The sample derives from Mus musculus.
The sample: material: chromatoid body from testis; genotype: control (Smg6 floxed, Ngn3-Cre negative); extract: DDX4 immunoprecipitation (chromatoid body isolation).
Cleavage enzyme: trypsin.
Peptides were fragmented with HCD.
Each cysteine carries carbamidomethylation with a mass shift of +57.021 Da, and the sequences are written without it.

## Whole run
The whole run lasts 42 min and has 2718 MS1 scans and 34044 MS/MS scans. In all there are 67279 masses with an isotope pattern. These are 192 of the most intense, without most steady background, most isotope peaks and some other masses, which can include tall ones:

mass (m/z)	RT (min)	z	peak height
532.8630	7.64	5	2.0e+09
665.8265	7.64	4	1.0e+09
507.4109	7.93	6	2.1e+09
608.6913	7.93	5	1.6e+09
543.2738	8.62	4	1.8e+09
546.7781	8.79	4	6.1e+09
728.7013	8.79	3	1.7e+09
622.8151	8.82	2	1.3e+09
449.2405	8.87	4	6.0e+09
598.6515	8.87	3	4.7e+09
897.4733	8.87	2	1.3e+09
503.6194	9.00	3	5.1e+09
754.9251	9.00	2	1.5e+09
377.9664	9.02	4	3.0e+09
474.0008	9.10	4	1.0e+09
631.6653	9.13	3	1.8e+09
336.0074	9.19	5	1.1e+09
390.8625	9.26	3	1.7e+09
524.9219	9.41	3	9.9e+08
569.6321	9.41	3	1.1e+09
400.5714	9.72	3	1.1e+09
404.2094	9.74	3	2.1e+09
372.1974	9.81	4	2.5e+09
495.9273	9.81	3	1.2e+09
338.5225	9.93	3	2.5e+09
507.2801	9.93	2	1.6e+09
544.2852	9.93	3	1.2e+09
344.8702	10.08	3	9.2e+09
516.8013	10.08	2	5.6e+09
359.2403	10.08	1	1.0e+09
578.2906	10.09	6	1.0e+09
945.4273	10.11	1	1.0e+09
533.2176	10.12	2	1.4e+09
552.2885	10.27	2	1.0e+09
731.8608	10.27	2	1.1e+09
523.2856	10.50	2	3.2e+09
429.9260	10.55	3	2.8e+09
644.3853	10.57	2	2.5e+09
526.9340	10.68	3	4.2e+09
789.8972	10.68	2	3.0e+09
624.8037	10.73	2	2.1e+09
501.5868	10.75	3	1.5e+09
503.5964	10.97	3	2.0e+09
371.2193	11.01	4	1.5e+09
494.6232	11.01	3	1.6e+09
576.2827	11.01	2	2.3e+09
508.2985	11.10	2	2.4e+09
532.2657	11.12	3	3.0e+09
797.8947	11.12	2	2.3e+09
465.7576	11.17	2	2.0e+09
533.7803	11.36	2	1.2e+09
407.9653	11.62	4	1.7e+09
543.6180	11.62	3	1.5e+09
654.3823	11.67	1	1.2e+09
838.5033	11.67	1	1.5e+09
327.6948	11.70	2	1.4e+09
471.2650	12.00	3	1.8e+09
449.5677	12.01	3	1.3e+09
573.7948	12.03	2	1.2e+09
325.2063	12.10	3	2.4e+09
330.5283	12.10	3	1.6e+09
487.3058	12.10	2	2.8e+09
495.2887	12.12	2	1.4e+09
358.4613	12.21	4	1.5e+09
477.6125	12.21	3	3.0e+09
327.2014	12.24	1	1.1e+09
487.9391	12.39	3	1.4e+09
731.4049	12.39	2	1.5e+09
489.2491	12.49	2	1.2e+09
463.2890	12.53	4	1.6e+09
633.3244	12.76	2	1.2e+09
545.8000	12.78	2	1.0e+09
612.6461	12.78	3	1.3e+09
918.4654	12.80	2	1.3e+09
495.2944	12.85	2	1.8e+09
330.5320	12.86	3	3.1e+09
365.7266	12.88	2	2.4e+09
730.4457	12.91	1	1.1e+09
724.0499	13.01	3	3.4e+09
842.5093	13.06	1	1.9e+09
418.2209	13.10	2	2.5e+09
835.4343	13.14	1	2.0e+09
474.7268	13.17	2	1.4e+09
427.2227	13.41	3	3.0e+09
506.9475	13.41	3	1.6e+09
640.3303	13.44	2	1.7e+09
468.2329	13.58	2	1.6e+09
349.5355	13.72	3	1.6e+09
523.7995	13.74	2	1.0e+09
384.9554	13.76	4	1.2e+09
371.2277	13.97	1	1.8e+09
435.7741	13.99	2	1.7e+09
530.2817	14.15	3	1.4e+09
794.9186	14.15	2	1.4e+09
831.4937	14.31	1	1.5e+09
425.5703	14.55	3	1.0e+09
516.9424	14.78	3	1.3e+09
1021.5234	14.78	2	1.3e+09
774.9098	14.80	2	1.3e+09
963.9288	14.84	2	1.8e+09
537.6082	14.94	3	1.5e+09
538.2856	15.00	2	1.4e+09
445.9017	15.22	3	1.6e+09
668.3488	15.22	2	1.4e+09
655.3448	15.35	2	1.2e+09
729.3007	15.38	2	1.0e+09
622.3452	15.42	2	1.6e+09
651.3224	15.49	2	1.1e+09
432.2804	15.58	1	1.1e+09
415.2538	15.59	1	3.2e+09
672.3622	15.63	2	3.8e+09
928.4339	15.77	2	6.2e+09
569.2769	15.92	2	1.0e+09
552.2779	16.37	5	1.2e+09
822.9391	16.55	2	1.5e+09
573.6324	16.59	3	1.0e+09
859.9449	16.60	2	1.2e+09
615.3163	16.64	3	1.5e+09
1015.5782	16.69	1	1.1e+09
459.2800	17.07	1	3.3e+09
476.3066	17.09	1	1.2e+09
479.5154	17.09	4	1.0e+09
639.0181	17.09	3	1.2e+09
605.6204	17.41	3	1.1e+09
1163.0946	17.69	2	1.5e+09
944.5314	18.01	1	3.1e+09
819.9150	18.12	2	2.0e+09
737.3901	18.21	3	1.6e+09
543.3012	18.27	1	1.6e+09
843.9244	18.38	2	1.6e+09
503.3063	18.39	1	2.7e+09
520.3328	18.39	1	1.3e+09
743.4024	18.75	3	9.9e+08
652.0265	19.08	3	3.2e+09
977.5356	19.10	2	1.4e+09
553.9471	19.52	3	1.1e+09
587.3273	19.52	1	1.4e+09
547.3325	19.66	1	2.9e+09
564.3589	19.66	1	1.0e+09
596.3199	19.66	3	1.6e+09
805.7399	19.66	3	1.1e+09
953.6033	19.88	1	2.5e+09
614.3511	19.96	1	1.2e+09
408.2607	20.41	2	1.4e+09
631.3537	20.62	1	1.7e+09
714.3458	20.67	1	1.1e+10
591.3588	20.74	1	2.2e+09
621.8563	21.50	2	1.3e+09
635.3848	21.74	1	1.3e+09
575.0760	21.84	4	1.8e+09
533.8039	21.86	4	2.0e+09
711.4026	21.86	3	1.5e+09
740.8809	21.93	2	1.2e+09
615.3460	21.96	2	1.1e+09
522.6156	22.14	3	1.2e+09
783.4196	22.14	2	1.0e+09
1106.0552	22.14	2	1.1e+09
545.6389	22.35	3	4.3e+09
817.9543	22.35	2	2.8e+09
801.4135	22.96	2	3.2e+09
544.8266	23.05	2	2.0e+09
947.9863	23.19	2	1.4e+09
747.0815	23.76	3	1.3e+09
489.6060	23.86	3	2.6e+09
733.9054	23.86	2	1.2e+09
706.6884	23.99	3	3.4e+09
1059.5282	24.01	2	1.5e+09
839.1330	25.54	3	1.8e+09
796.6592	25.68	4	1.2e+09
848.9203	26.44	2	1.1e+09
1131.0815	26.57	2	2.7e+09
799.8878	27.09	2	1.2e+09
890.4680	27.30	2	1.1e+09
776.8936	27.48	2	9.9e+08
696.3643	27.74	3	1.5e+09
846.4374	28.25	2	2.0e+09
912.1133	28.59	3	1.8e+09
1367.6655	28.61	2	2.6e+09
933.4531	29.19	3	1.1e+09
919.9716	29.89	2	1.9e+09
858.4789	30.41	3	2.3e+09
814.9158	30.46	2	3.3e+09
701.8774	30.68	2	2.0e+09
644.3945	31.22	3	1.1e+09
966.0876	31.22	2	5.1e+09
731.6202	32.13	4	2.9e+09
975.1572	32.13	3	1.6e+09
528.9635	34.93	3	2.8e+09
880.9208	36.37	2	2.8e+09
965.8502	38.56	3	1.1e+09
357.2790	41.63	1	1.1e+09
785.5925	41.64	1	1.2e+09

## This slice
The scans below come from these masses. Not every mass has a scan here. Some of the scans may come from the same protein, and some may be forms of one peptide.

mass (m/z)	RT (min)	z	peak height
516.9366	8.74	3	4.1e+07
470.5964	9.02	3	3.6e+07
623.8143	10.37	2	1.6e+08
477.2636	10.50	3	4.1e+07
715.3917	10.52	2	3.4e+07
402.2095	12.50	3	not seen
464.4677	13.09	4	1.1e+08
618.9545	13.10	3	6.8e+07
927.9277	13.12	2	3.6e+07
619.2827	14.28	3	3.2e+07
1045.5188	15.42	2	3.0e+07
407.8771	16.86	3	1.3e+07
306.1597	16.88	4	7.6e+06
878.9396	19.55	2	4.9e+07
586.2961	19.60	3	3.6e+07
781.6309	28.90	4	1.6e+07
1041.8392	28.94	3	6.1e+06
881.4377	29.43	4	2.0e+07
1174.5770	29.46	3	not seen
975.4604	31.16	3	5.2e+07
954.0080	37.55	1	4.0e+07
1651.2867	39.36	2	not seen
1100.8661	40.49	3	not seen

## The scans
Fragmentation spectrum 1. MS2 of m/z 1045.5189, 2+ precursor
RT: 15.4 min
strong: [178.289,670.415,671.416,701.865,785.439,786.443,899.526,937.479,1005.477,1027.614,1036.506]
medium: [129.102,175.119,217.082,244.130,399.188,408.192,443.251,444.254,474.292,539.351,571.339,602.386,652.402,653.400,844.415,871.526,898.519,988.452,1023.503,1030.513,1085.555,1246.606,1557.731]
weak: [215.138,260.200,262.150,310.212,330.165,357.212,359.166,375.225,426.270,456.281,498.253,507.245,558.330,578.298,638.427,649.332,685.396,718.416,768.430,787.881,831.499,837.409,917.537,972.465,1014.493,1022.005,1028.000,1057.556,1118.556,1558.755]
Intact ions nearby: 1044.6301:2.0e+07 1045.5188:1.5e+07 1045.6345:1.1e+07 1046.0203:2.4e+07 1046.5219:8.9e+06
First choice: SEISVGDRQIPASAATMNSR [0.99]
Peak assignments:
701.87	y_13++
1036.51	p-H2O++
937.48	y_18++
1005.48	y_10
1085.56	b_10
217.08	b_2
175.12	y_1
244.13	internal-SVG
988.45	y_10-NH3
1246.61	y_12
399.19	b_4-H2O
844.42	b_8
1557.73	y_15-NH3
1057.56	a_10
330.17	b_3
359.17	y_3-NH3
1118.56	y_11
498.25	b_5-H2O
837.41	y_16++
972.47	b_9
262.15	y_2
787.88	y_15++
357.21	internal-ISVG

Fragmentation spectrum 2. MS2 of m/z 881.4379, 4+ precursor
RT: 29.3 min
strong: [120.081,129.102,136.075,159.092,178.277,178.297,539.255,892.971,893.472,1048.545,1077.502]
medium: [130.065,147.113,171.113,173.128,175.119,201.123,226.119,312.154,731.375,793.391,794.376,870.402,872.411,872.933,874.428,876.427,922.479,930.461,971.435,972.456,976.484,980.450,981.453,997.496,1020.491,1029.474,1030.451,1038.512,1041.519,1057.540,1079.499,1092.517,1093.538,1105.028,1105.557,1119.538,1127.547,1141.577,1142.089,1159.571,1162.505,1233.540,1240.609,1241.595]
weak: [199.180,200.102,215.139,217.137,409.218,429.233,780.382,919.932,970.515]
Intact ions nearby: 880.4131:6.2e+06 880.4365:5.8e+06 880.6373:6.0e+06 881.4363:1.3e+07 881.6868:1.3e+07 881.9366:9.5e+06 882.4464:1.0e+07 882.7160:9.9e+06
First choice: LINEKSPYLLQHAYNPVDWYPWGQEAFDK isolated at M+1 [0.90]
Peak assignments:
1077.50	y_9
159.09	immonium W
893.47	b_15++ M+1
136.08	immonium Y
1048.55	b_18++
120.08	immonium F
892.97	b_15++
539.26	y_9++
129.10	y_1-H2O
794.38	y_7
1142.09	b_19++ M+1
1141.58	b_19++
981.45	y_8 M+1
980.45	y_8
1038.51	b_26+++
147.11	y_1
312.15	internal-PVD
199.18	a_2

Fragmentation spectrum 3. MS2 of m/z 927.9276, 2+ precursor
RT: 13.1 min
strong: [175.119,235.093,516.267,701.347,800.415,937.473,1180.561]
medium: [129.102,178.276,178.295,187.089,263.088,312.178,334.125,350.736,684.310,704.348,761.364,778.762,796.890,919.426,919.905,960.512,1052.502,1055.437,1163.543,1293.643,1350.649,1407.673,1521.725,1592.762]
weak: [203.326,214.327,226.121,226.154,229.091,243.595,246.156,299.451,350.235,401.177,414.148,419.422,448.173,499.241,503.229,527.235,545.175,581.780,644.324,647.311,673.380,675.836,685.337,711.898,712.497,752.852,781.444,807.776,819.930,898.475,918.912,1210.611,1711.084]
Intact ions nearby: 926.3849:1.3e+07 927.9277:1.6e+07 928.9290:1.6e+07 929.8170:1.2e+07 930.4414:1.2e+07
First choice: MMANGGIQDHVGQGFHR [0.99]
Peak assignments:
701.35	y_6
937.47	y_8
175.12	y_1
1180.56	y_10
800.42	y_7
235.09	a_2
516.27	y_4
1052.50	y_9
263.09	b_2
796.89	y_15++
704.35	y_13++
1407.67	y_13
1055.44	b_10
1592.76	y_15
761.36	y_14++
312.18	y_2
1163.54	y_10-NH3
334.13	b_3
1521.73	y_14
1293.64	y_11
644.32	y_5
752.85	y_14-NH3++
581.78	y_10-H2O++
499.24	y_4-NH3
675.84	y_12++
918.91	p-H2O++
448.17	b_4
229.09	internal-NGG

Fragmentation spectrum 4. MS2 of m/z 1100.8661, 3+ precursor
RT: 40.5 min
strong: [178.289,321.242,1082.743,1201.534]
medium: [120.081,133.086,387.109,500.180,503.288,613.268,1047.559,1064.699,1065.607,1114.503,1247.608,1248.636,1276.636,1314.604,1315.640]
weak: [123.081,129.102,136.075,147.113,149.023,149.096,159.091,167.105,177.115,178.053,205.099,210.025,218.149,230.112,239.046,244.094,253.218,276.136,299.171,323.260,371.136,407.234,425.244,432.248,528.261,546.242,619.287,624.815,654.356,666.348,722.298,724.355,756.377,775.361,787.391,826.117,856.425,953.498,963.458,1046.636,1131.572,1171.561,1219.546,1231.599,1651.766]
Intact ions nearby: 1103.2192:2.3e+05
First choice: MLYDQAQLSVVYTQAFQISGDEFYADVAK [0.90]
Peak assignments:
1201.53	y_11
1314.60	y_12
1114.50	y_10
120.08	immonium F
1248.64	b_11
503.29	y_5
136.08	immonium Y
1131.57	b_10-H2O
218.15	y_2
963.46	b_8
666.35	y_6
1231.60	b_11-NH3
432.25	y_4
129.10	y_1-H2O
147.11	y_1

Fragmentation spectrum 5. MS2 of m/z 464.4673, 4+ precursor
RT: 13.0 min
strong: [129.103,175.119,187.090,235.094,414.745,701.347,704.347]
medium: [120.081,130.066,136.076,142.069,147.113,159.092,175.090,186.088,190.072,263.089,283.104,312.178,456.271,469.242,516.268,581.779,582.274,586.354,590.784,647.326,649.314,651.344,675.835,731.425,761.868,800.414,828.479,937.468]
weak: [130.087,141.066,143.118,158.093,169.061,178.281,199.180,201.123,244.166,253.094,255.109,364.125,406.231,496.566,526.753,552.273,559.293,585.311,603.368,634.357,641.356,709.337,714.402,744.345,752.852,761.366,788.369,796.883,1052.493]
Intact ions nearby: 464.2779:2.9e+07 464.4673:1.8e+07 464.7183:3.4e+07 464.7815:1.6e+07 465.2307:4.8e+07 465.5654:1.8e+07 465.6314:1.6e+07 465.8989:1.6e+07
The same neutral mass as scan 3, at another charge and at about the same time. Recurring here: that scan's y_6, y_7, y_8, y_9, y_12++, y_13++, y_14++ and y_15++.
First choice: MMANGGIQDHVGQGFHR [0.99]
Peak assignments:
701.35	y_6
235.09	a_2
175.12	y_1
704.35	y_13++
582.27	y_10-NH3++
800.41	y_7
469.24	y_8++
581.78	y_10-H2O++
590.78	y_10++
516.27	y_4
263.09	b_2
647.33	y_11++
761.87	y_14++ M+1
186.09	internal-AN
120.08	immonium F
312.18	y_2
937.47	y_8
675.84	y_12++
761.37	y_14++
526.75	y_9++
752.85	y_14-NH3++
796.88	y_15++
1052.49	y_9
158.09	y_1-NH3
788.37	y_15-NH3++
253.09	internal-DH

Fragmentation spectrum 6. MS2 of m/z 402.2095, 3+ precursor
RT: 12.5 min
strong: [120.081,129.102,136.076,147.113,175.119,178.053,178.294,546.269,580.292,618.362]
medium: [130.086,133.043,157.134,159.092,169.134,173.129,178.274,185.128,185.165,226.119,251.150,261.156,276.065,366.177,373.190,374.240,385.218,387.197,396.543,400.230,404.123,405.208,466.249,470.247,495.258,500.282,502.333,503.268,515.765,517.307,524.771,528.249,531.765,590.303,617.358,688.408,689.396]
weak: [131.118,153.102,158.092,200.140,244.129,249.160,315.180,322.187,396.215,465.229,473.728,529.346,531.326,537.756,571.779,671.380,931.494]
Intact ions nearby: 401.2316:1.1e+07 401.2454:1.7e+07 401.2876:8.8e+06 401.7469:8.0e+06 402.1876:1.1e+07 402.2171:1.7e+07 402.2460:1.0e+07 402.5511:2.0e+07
First choice: ICDQWKLNK [0.99]
Peak assignments:
129.10	y_1-H2O
147.11	y_1
546.27	y_8++
688.41	y_5
130.09	y_1-NH3
133.04	immonium C(cam)
159.09	immonium W
261.16	y_2
466.25	y_7++
400.23	y_6-NH3++
374.24	y_3
502.33	y_4
671.38	y_5-NH3
537.76	y_8-NH3++
244.13	y_2-NH3
931.49	y_7

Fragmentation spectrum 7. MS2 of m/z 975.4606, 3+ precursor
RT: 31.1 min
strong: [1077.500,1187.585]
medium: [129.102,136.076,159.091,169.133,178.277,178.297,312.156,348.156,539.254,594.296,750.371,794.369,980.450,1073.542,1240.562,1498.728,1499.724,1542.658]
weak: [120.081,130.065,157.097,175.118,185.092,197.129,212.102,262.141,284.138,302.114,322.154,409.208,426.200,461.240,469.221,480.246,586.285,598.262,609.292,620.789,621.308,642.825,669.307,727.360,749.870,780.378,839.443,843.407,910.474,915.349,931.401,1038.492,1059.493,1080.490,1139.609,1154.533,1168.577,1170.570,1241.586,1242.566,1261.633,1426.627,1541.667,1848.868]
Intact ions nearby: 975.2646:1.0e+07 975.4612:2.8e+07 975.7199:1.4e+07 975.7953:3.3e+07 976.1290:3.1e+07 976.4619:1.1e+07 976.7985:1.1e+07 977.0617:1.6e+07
First choice: SPYLLQHAYNPVDWYPWGQEAFDK [0.99]
Peak assignments:
1077.50	y_9
1187.59	b_10
159.09	immonium W
312.16	internal-PVD
136.08	immonium Y
794.37	y_7
539.25	y_9++
980.45	y_8
1073.54	b_9
1240.56	y_10
1499.72	b_13 M+1
1498.73	b_13
348.16	b_3
750.37	b_13++ M+1
169.13	internal-PV-CO
129.10	y_1-H2O
594.30	b_10++
1542.66	y_12 M+1
749.87	b_13++
480.25	y_4
609.29	y_5
1541.67	y_12
461.24	b_4
284.14	internal-PW
598.26	internal-PWGQE
910.47	b_8
302.11	internal-DW
469.22	internal-PWGQ
642.83	b_11++
426.20	internal-NPVD
409.21	y_3
620.79	y_10++
1059.49	y_9-H2O
197.13	internal-PV
157.10	a_2
262.14	y_2
839.44	b_7
120.08	immonium F
185.09	b_2
212.10	internal-NP

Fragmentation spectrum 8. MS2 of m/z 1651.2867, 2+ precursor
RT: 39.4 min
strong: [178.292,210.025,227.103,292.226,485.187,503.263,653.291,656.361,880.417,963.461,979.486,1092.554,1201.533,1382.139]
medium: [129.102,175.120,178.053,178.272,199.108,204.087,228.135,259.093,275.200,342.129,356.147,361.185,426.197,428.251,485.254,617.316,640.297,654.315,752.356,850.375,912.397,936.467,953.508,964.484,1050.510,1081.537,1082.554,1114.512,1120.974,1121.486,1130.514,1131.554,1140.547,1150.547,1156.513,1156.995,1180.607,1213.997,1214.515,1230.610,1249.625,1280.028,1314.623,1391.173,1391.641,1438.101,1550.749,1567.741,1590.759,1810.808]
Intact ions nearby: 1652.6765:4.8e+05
Against scan 4, the neutral mass is about 0.98 Da heavier. Recurring here: scan 4's b_8, y_10, y_11 and y_12.
First choice: MLYDQAQLSVVYTQAFQ(deam)ISGDEFYADVAK [0.65]; or MLYDQAQLSVVYTQ(deam)AFQISGDEFYADVAK [0.10]; or MLYDQAQLSVVYTQAFQISGDEFYADVAK isolated at M+1 [0.05]
Either deamidation, or the instrument picked a heavier isotope.
Peak assignments for the first candidate:
1201.53	y_11
963.46	b_8
1590.76	y_14
1131.55	b_10-H2O
1114.51	y_10
850.38	b_7
1314.62	y_12
129.10	y_1-H2O
1050.51	b_9
1230.61	b_11-H2O

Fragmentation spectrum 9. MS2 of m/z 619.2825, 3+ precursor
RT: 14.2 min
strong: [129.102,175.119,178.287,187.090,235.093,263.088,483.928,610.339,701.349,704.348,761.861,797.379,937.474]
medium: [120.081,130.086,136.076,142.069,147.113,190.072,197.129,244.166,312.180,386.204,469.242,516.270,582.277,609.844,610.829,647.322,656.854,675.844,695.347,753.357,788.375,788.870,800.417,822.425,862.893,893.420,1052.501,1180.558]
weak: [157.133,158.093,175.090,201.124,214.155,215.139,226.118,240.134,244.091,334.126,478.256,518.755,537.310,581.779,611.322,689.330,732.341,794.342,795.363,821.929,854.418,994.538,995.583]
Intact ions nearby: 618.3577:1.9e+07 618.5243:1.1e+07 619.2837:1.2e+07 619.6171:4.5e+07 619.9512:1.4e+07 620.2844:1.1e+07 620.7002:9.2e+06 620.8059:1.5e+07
Compared with scan 3, the neutral mass is about 0.99 Da heavier. The peaks in common include scan 3's y_2, y_4, y_6, y_7, y_8, y_9, y_10 and y_13++. Moved by the same mass, divided by the ion's charge: that scan's y_14++ to 761.86, y_15++ to 797.38.
First choice: MMAN(deam)GGIQDHVGQGFHR [0.99]
Peak assignments:
797.38	y_15++
235.09	a_2
701.35	y_6
761.86	y_14++
704.35	y_13++
175.12	y_1
263.09	b_2
937.47	y_8
862.89	y_16++
800.42	y_7
1052.50	y_9
788.87	y_15-NH3++
788.38	y_15-H2O++
1180.56	y_10
516.27	y_4
469.24	y_8++
120.08	immonium F
312.18	y_2
695.35	y_13-H2O++
647.32	y_11++
581.78	y_10-H2O++
158.09	y_1-NH3
334.13	b_3
244.09	internal-QD

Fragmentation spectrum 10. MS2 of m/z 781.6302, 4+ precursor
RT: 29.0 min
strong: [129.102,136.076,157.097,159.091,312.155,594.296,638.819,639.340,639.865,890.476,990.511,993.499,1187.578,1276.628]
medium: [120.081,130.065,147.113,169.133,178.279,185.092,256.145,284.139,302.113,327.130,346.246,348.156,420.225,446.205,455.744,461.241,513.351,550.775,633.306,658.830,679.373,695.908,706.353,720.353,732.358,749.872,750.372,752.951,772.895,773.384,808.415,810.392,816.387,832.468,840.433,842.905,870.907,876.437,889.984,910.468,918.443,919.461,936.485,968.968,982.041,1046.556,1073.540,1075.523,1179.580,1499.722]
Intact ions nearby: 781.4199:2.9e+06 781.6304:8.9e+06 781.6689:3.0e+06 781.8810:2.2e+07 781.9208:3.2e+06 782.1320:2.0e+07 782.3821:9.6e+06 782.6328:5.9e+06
Compared with scan 7, the neutral mass is about 199.13 Da heavier. Recurring here: that scan's b_2, b_3, b_4, b_8, b_9, b_10, b_10++ and b_13++. Moved by the same mass: scan 7's y_4 to 679.37 (y_6 here), y_5 to 808.42 (y_7 here), y_7 to 993.50 (y_9 here), y_8 to 1179.58 (y_10 here), y_9 to 1276.63 (y_11 here).
First choice: SPYLLQHAYNPVDWYPWGQEAFDKAK [0.99]
Peak assignments:
136.08	immonium Y
638.82	y_11++
1276.63	y_11
159.09	immonium W
993.50	y_9
312.16	internal-PVD
1187.58	b_10
157.10	a_2
129.10	y_1-H2O
594.30	b_10++
1179.58	y_10
750.37	b_13++ M+1
348.16	b_3
749.87	b_13++
185.09	b_2
968.97	y_16++
720.35	y_12++
808.42	y_7
120.08	immonium F
302.11	internal-DW
1073.54	b_9
679.37	y_6
284.14	internal-PW
256.15	internal-PW-CO
346.25	y_3
420.23	b_7++
446.21	internal-AYNP
910.47	b_8
455.74	b_8++
147.11	y_1
870.91	y_14++
936.49	y_8
461.24	b_4
919.46	y_8-NH3
842.91	b_14++

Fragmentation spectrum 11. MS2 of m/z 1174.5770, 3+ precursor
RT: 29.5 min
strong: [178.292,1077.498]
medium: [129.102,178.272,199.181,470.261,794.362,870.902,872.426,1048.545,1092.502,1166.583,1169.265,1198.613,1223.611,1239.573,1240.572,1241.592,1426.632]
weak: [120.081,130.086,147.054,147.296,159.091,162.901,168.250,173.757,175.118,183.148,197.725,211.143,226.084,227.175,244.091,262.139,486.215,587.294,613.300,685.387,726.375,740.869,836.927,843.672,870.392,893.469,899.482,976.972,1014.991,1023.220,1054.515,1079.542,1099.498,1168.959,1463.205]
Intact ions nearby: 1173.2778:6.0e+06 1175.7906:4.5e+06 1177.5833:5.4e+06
Compared with scan 7, the neutral mass is about 597.35 Da heavier. The peaks in common include scan 7's y_2, y_7, y_9 and y_10. Shifted by that mass, divided by the ion's charge: that scan's b_13++ to 1048.55 (b_18++ here).
First choice: LINEKSPYLLQHAYNPVDWYPWGQEAFDK [0.90]
Peak assignments:
1077.50	y_9
1240.57	y_10
129.10	y_1-H2O
199.18	a_2
470.26	b_4
1048.55	b_18++
794.36	y_7
1426.63	y_11
227.18	b_2
685.39	b_6
159.09	immonium W
120.08	immonium F
262.14	y_2
130.09	y_1-NH3

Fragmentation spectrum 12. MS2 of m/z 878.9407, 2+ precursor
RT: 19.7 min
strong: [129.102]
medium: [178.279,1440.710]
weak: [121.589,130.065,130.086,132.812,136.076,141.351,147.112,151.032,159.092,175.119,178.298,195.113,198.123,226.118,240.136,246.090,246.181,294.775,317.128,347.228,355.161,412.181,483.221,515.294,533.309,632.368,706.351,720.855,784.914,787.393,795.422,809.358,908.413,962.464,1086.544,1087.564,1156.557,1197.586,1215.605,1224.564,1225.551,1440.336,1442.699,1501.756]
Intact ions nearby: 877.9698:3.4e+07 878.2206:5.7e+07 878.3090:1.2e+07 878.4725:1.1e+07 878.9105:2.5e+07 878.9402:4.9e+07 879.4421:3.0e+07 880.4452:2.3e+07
First choice: GMKPQEGAYYVWTVK [0.99]
Peak assignments:
129.10	y_1-H2O
1440.71	y_12
533.31	y_4
147.11	y_1
347.23	y_3
246.18	y_2
159.09	immonium W
720.86	y_12++
1086.54	y_9
784.91	y_13++
1215.61	y_10
355.16	internal-PQE
130.09	y_1-NH3
1224.56	b_11
136.08	immonium Y
1197.59	y_10-H2O
483.22	internal-PQEGA
632.37	y_5
515.29	y_4-H2O
412.18	internal-PQEG

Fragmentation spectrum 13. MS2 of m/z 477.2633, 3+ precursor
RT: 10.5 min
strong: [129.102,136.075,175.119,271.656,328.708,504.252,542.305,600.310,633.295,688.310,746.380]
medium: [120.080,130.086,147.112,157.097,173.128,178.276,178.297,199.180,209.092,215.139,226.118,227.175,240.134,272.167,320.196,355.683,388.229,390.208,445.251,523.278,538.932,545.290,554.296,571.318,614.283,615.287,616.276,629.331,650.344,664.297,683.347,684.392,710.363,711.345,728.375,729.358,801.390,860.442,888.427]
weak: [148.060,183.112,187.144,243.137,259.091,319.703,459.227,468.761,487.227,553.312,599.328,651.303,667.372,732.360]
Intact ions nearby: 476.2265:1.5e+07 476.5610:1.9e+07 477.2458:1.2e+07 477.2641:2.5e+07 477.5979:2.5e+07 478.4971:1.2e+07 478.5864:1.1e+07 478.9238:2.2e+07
First choice: LNKNTLLENSQR [0.99]
Peak assignments:
633.30	y_5
746.38	y_6
504.25	y_4
175.12	y_1
571.32	b_5
615.29	y_5-H2O
390.21	y_3
728.38	y_6-H2O
554.30	b_5-NH3
729.36	y_6-NH3
667.37	b_6-NH3
487.23	y_4-NH3
553.31	b_5-H2O

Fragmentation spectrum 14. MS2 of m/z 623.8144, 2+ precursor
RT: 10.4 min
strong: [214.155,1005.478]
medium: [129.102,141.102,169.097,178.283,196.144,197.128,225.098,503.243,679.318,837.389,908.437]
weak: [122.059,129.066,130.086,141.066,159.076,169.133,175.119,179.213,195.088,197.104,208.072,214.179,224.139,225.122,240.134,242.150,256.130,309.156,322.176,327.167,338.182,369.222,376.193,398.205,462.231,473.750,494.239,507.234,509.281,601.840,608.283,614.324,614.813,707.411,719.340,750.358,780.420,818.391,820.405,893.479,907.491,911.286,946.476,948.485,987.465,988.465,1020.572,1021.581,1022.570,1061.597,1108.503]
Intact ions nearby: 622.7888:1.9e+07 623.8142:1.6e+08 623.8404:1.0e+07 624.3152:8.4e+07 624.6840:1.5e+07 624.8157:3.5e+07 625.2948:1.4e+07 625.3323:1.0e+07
Compared with scan 1, the neutral mass is about 843.41 Da lighter. Shared peaks include that scan's y_1 and y_10. Shifted by that mass: scan 1's b_10 to 242.15 (b_2 here).
First choice: QIPASAATMNSR [0.99]
Peak assignments:
1005.48	y_10
214.16	a_2
837.39	y_8
503.24	y_10++
679.32	y_6
169.10	internal-PA
141.10	internal-PA-CO
242.15	b_2
608.28	y_5
224.14	b_2-H2O
750.36	y_7
175.12	y_1
256.13	internal-PAS
494.24	y_10-H2O++
614.81	p-H2O++
507.23	y_4
376.19	y_3
398.21	internal-PASAA
327.17	internal-PASA
988.47	y_10-H2O M+1
987.47	y_10-H2O
322.18	b_3-NH3
225.12	b_2-NH3
141.07	internal-AS-H2O
159.08	internal-AS

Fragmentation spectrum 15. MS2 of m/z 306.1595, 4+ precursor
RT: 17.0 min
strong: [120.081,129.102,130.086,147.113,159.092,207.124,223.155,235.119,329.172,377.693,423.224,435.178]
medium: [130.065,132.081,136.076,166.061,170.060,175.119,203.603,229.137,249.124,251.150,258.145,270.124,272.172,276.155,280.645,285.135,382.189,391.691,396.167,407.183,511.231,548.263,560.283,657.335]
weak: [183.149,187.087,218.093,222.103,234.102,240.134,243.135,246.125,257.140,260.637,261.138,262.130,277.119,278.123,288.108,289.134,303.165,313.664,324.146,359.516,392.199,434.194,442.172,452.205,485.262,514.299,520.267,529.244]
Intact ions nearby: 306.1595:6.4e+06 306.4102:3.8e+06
First choice: QWHIPHFEK [0.99]
Peak assignments:
120.08	immonium F
435.18	b_3-NH3
235.12	internal-PH
129.10	y_1-H2O
147.11	y_1
207.12	internal-PH-CO
130.09	y_1-NH3
423.22	y_3
223.16	internal-HI-CO
329.17	y_5++
159.09	immonium W
560.28	y_4
258.15	y_2-H2O
657.34	y_5
285.14	internal-HF
251.15	internal-HI
280.65	y_4++
548.26	b_4-NH3
276.16	y_2
249.12	internal-FE-CO
203.60	y_3-NH3++
382.19	internal-PHF
511.23	internal-PHFE
391.69	b_6-NH3++
257.14	internal-HF-CO
324.15	internal-WH
277.12	internal-FE
218.09	b_3-NH3++
434.19	b_3-H2O
452.21	b_3
485.26	internal-HIPH
303.17	y_7+++

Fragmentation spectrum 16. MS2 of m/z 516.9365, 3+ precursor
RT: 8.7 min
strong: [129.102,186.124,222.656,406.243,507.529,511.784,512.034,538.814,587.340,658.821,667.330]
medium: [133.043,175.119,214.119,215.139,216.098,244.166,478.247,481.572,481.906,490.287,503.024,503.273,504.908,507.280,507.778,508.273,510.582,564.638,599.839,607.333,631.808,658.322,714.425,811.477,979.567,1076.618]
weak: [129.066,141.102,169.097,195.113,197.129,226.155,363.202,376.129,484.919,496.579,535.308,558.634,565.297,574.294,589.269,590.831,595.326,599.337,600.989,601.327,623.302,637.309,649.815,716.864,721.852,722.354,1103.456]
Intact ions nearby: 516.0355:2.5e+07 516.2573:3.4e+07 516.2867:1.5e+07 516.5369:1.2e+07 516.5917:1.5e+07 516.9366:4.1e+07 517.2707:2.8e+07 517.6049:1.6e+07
First choice: TNCPPPAPPKTVNR [0.99]
Peak assignments:
538.81	y_10++
587.34	y_11++
406.24	y_7++
216.10	b_2
175.12	y_1
979.57	y_9
133.04	immonium C(cam)
490.29	y_9++
811.48	y_7
1076.62	y_10
714.43	y_6
376.13	b_3
363.20	internal-PPPA

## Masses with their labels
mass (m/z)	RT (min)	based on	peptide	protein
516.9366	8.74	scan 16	TNCPPPAPPKTVNR	Spata20
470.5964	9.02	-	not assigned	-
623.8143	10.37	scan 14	QIPASAATMNSR	Spata20
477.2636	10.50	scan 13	LNKNTLLENSQR	Spata20
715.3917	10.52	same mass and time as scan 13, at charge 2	LNKNTLLENSQR	Spata20
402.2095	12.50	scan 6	ICDQWKLNK	Spata20
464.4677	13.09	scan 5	MMANGGIQDHVGQGFHR	Spata20
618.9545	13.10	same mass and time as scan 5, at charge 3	MMANGGIQDHVGQGFHR	Spata20
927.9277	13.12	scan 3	MMANGGIQDHVGQGFHR	Spata20
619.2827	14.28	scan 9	MMAN(deam)GGIQDHVGQGFHR	Spata20
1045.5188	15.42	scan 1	SEISVGDRQIPASAATMNSR	Spata20
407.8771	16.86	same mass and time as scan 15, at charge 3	QWHIPHFEK	Spata20
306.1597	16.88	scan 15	QWHIPHFEK	Spata20
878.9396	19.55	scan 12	GMKPQEGAYYVWTVK	Spata20
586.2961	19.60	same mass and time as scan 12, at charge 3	GMKPQEGAYYVWTVK	Spata20
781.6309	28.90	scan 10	SPYLLQHAYNPVDWYPWGQEAFDKAK	Spata20
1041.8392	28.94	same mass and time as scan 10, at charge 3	SPYLLQHAYNPVDWYPWGQEAFDKAK	Spata20
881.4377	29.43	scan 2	LINEKSPYLLQHAYNPVDWYPWGQEAFDK isolated at M+1	Spata20
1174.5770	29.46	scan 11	LINEKSPYLLQHAYNPVDWYPWGQEAFDK	Spata20
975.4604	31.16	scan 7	SPYLLQHAYNPVDWYPWGQEAFDK	Spata20
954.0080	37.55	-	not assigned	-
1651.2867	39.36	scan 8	MLYDQAQLSVVYTQAFQ(deam)ISGDEFYADVAK (uncertain)	Spata20, if the peptide is right
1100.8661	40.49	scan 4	MLYDQAQLSVVYTQAFQISGDEFYADVAK	Spata20

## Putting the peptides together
- Scans 1, 2, 3, 4, 5, 6, 7, 9, 10, 11, 12, 13, 14, 15 and 16: 12 peptides of Spermatogenesis-associated protein 20 (Spata20, Q80YT5). These scans cover residues 55-99, 205-222, 231-250, 307-323, 329-366 and 396-410 of its 790 residues. Scan 8 may belong here too.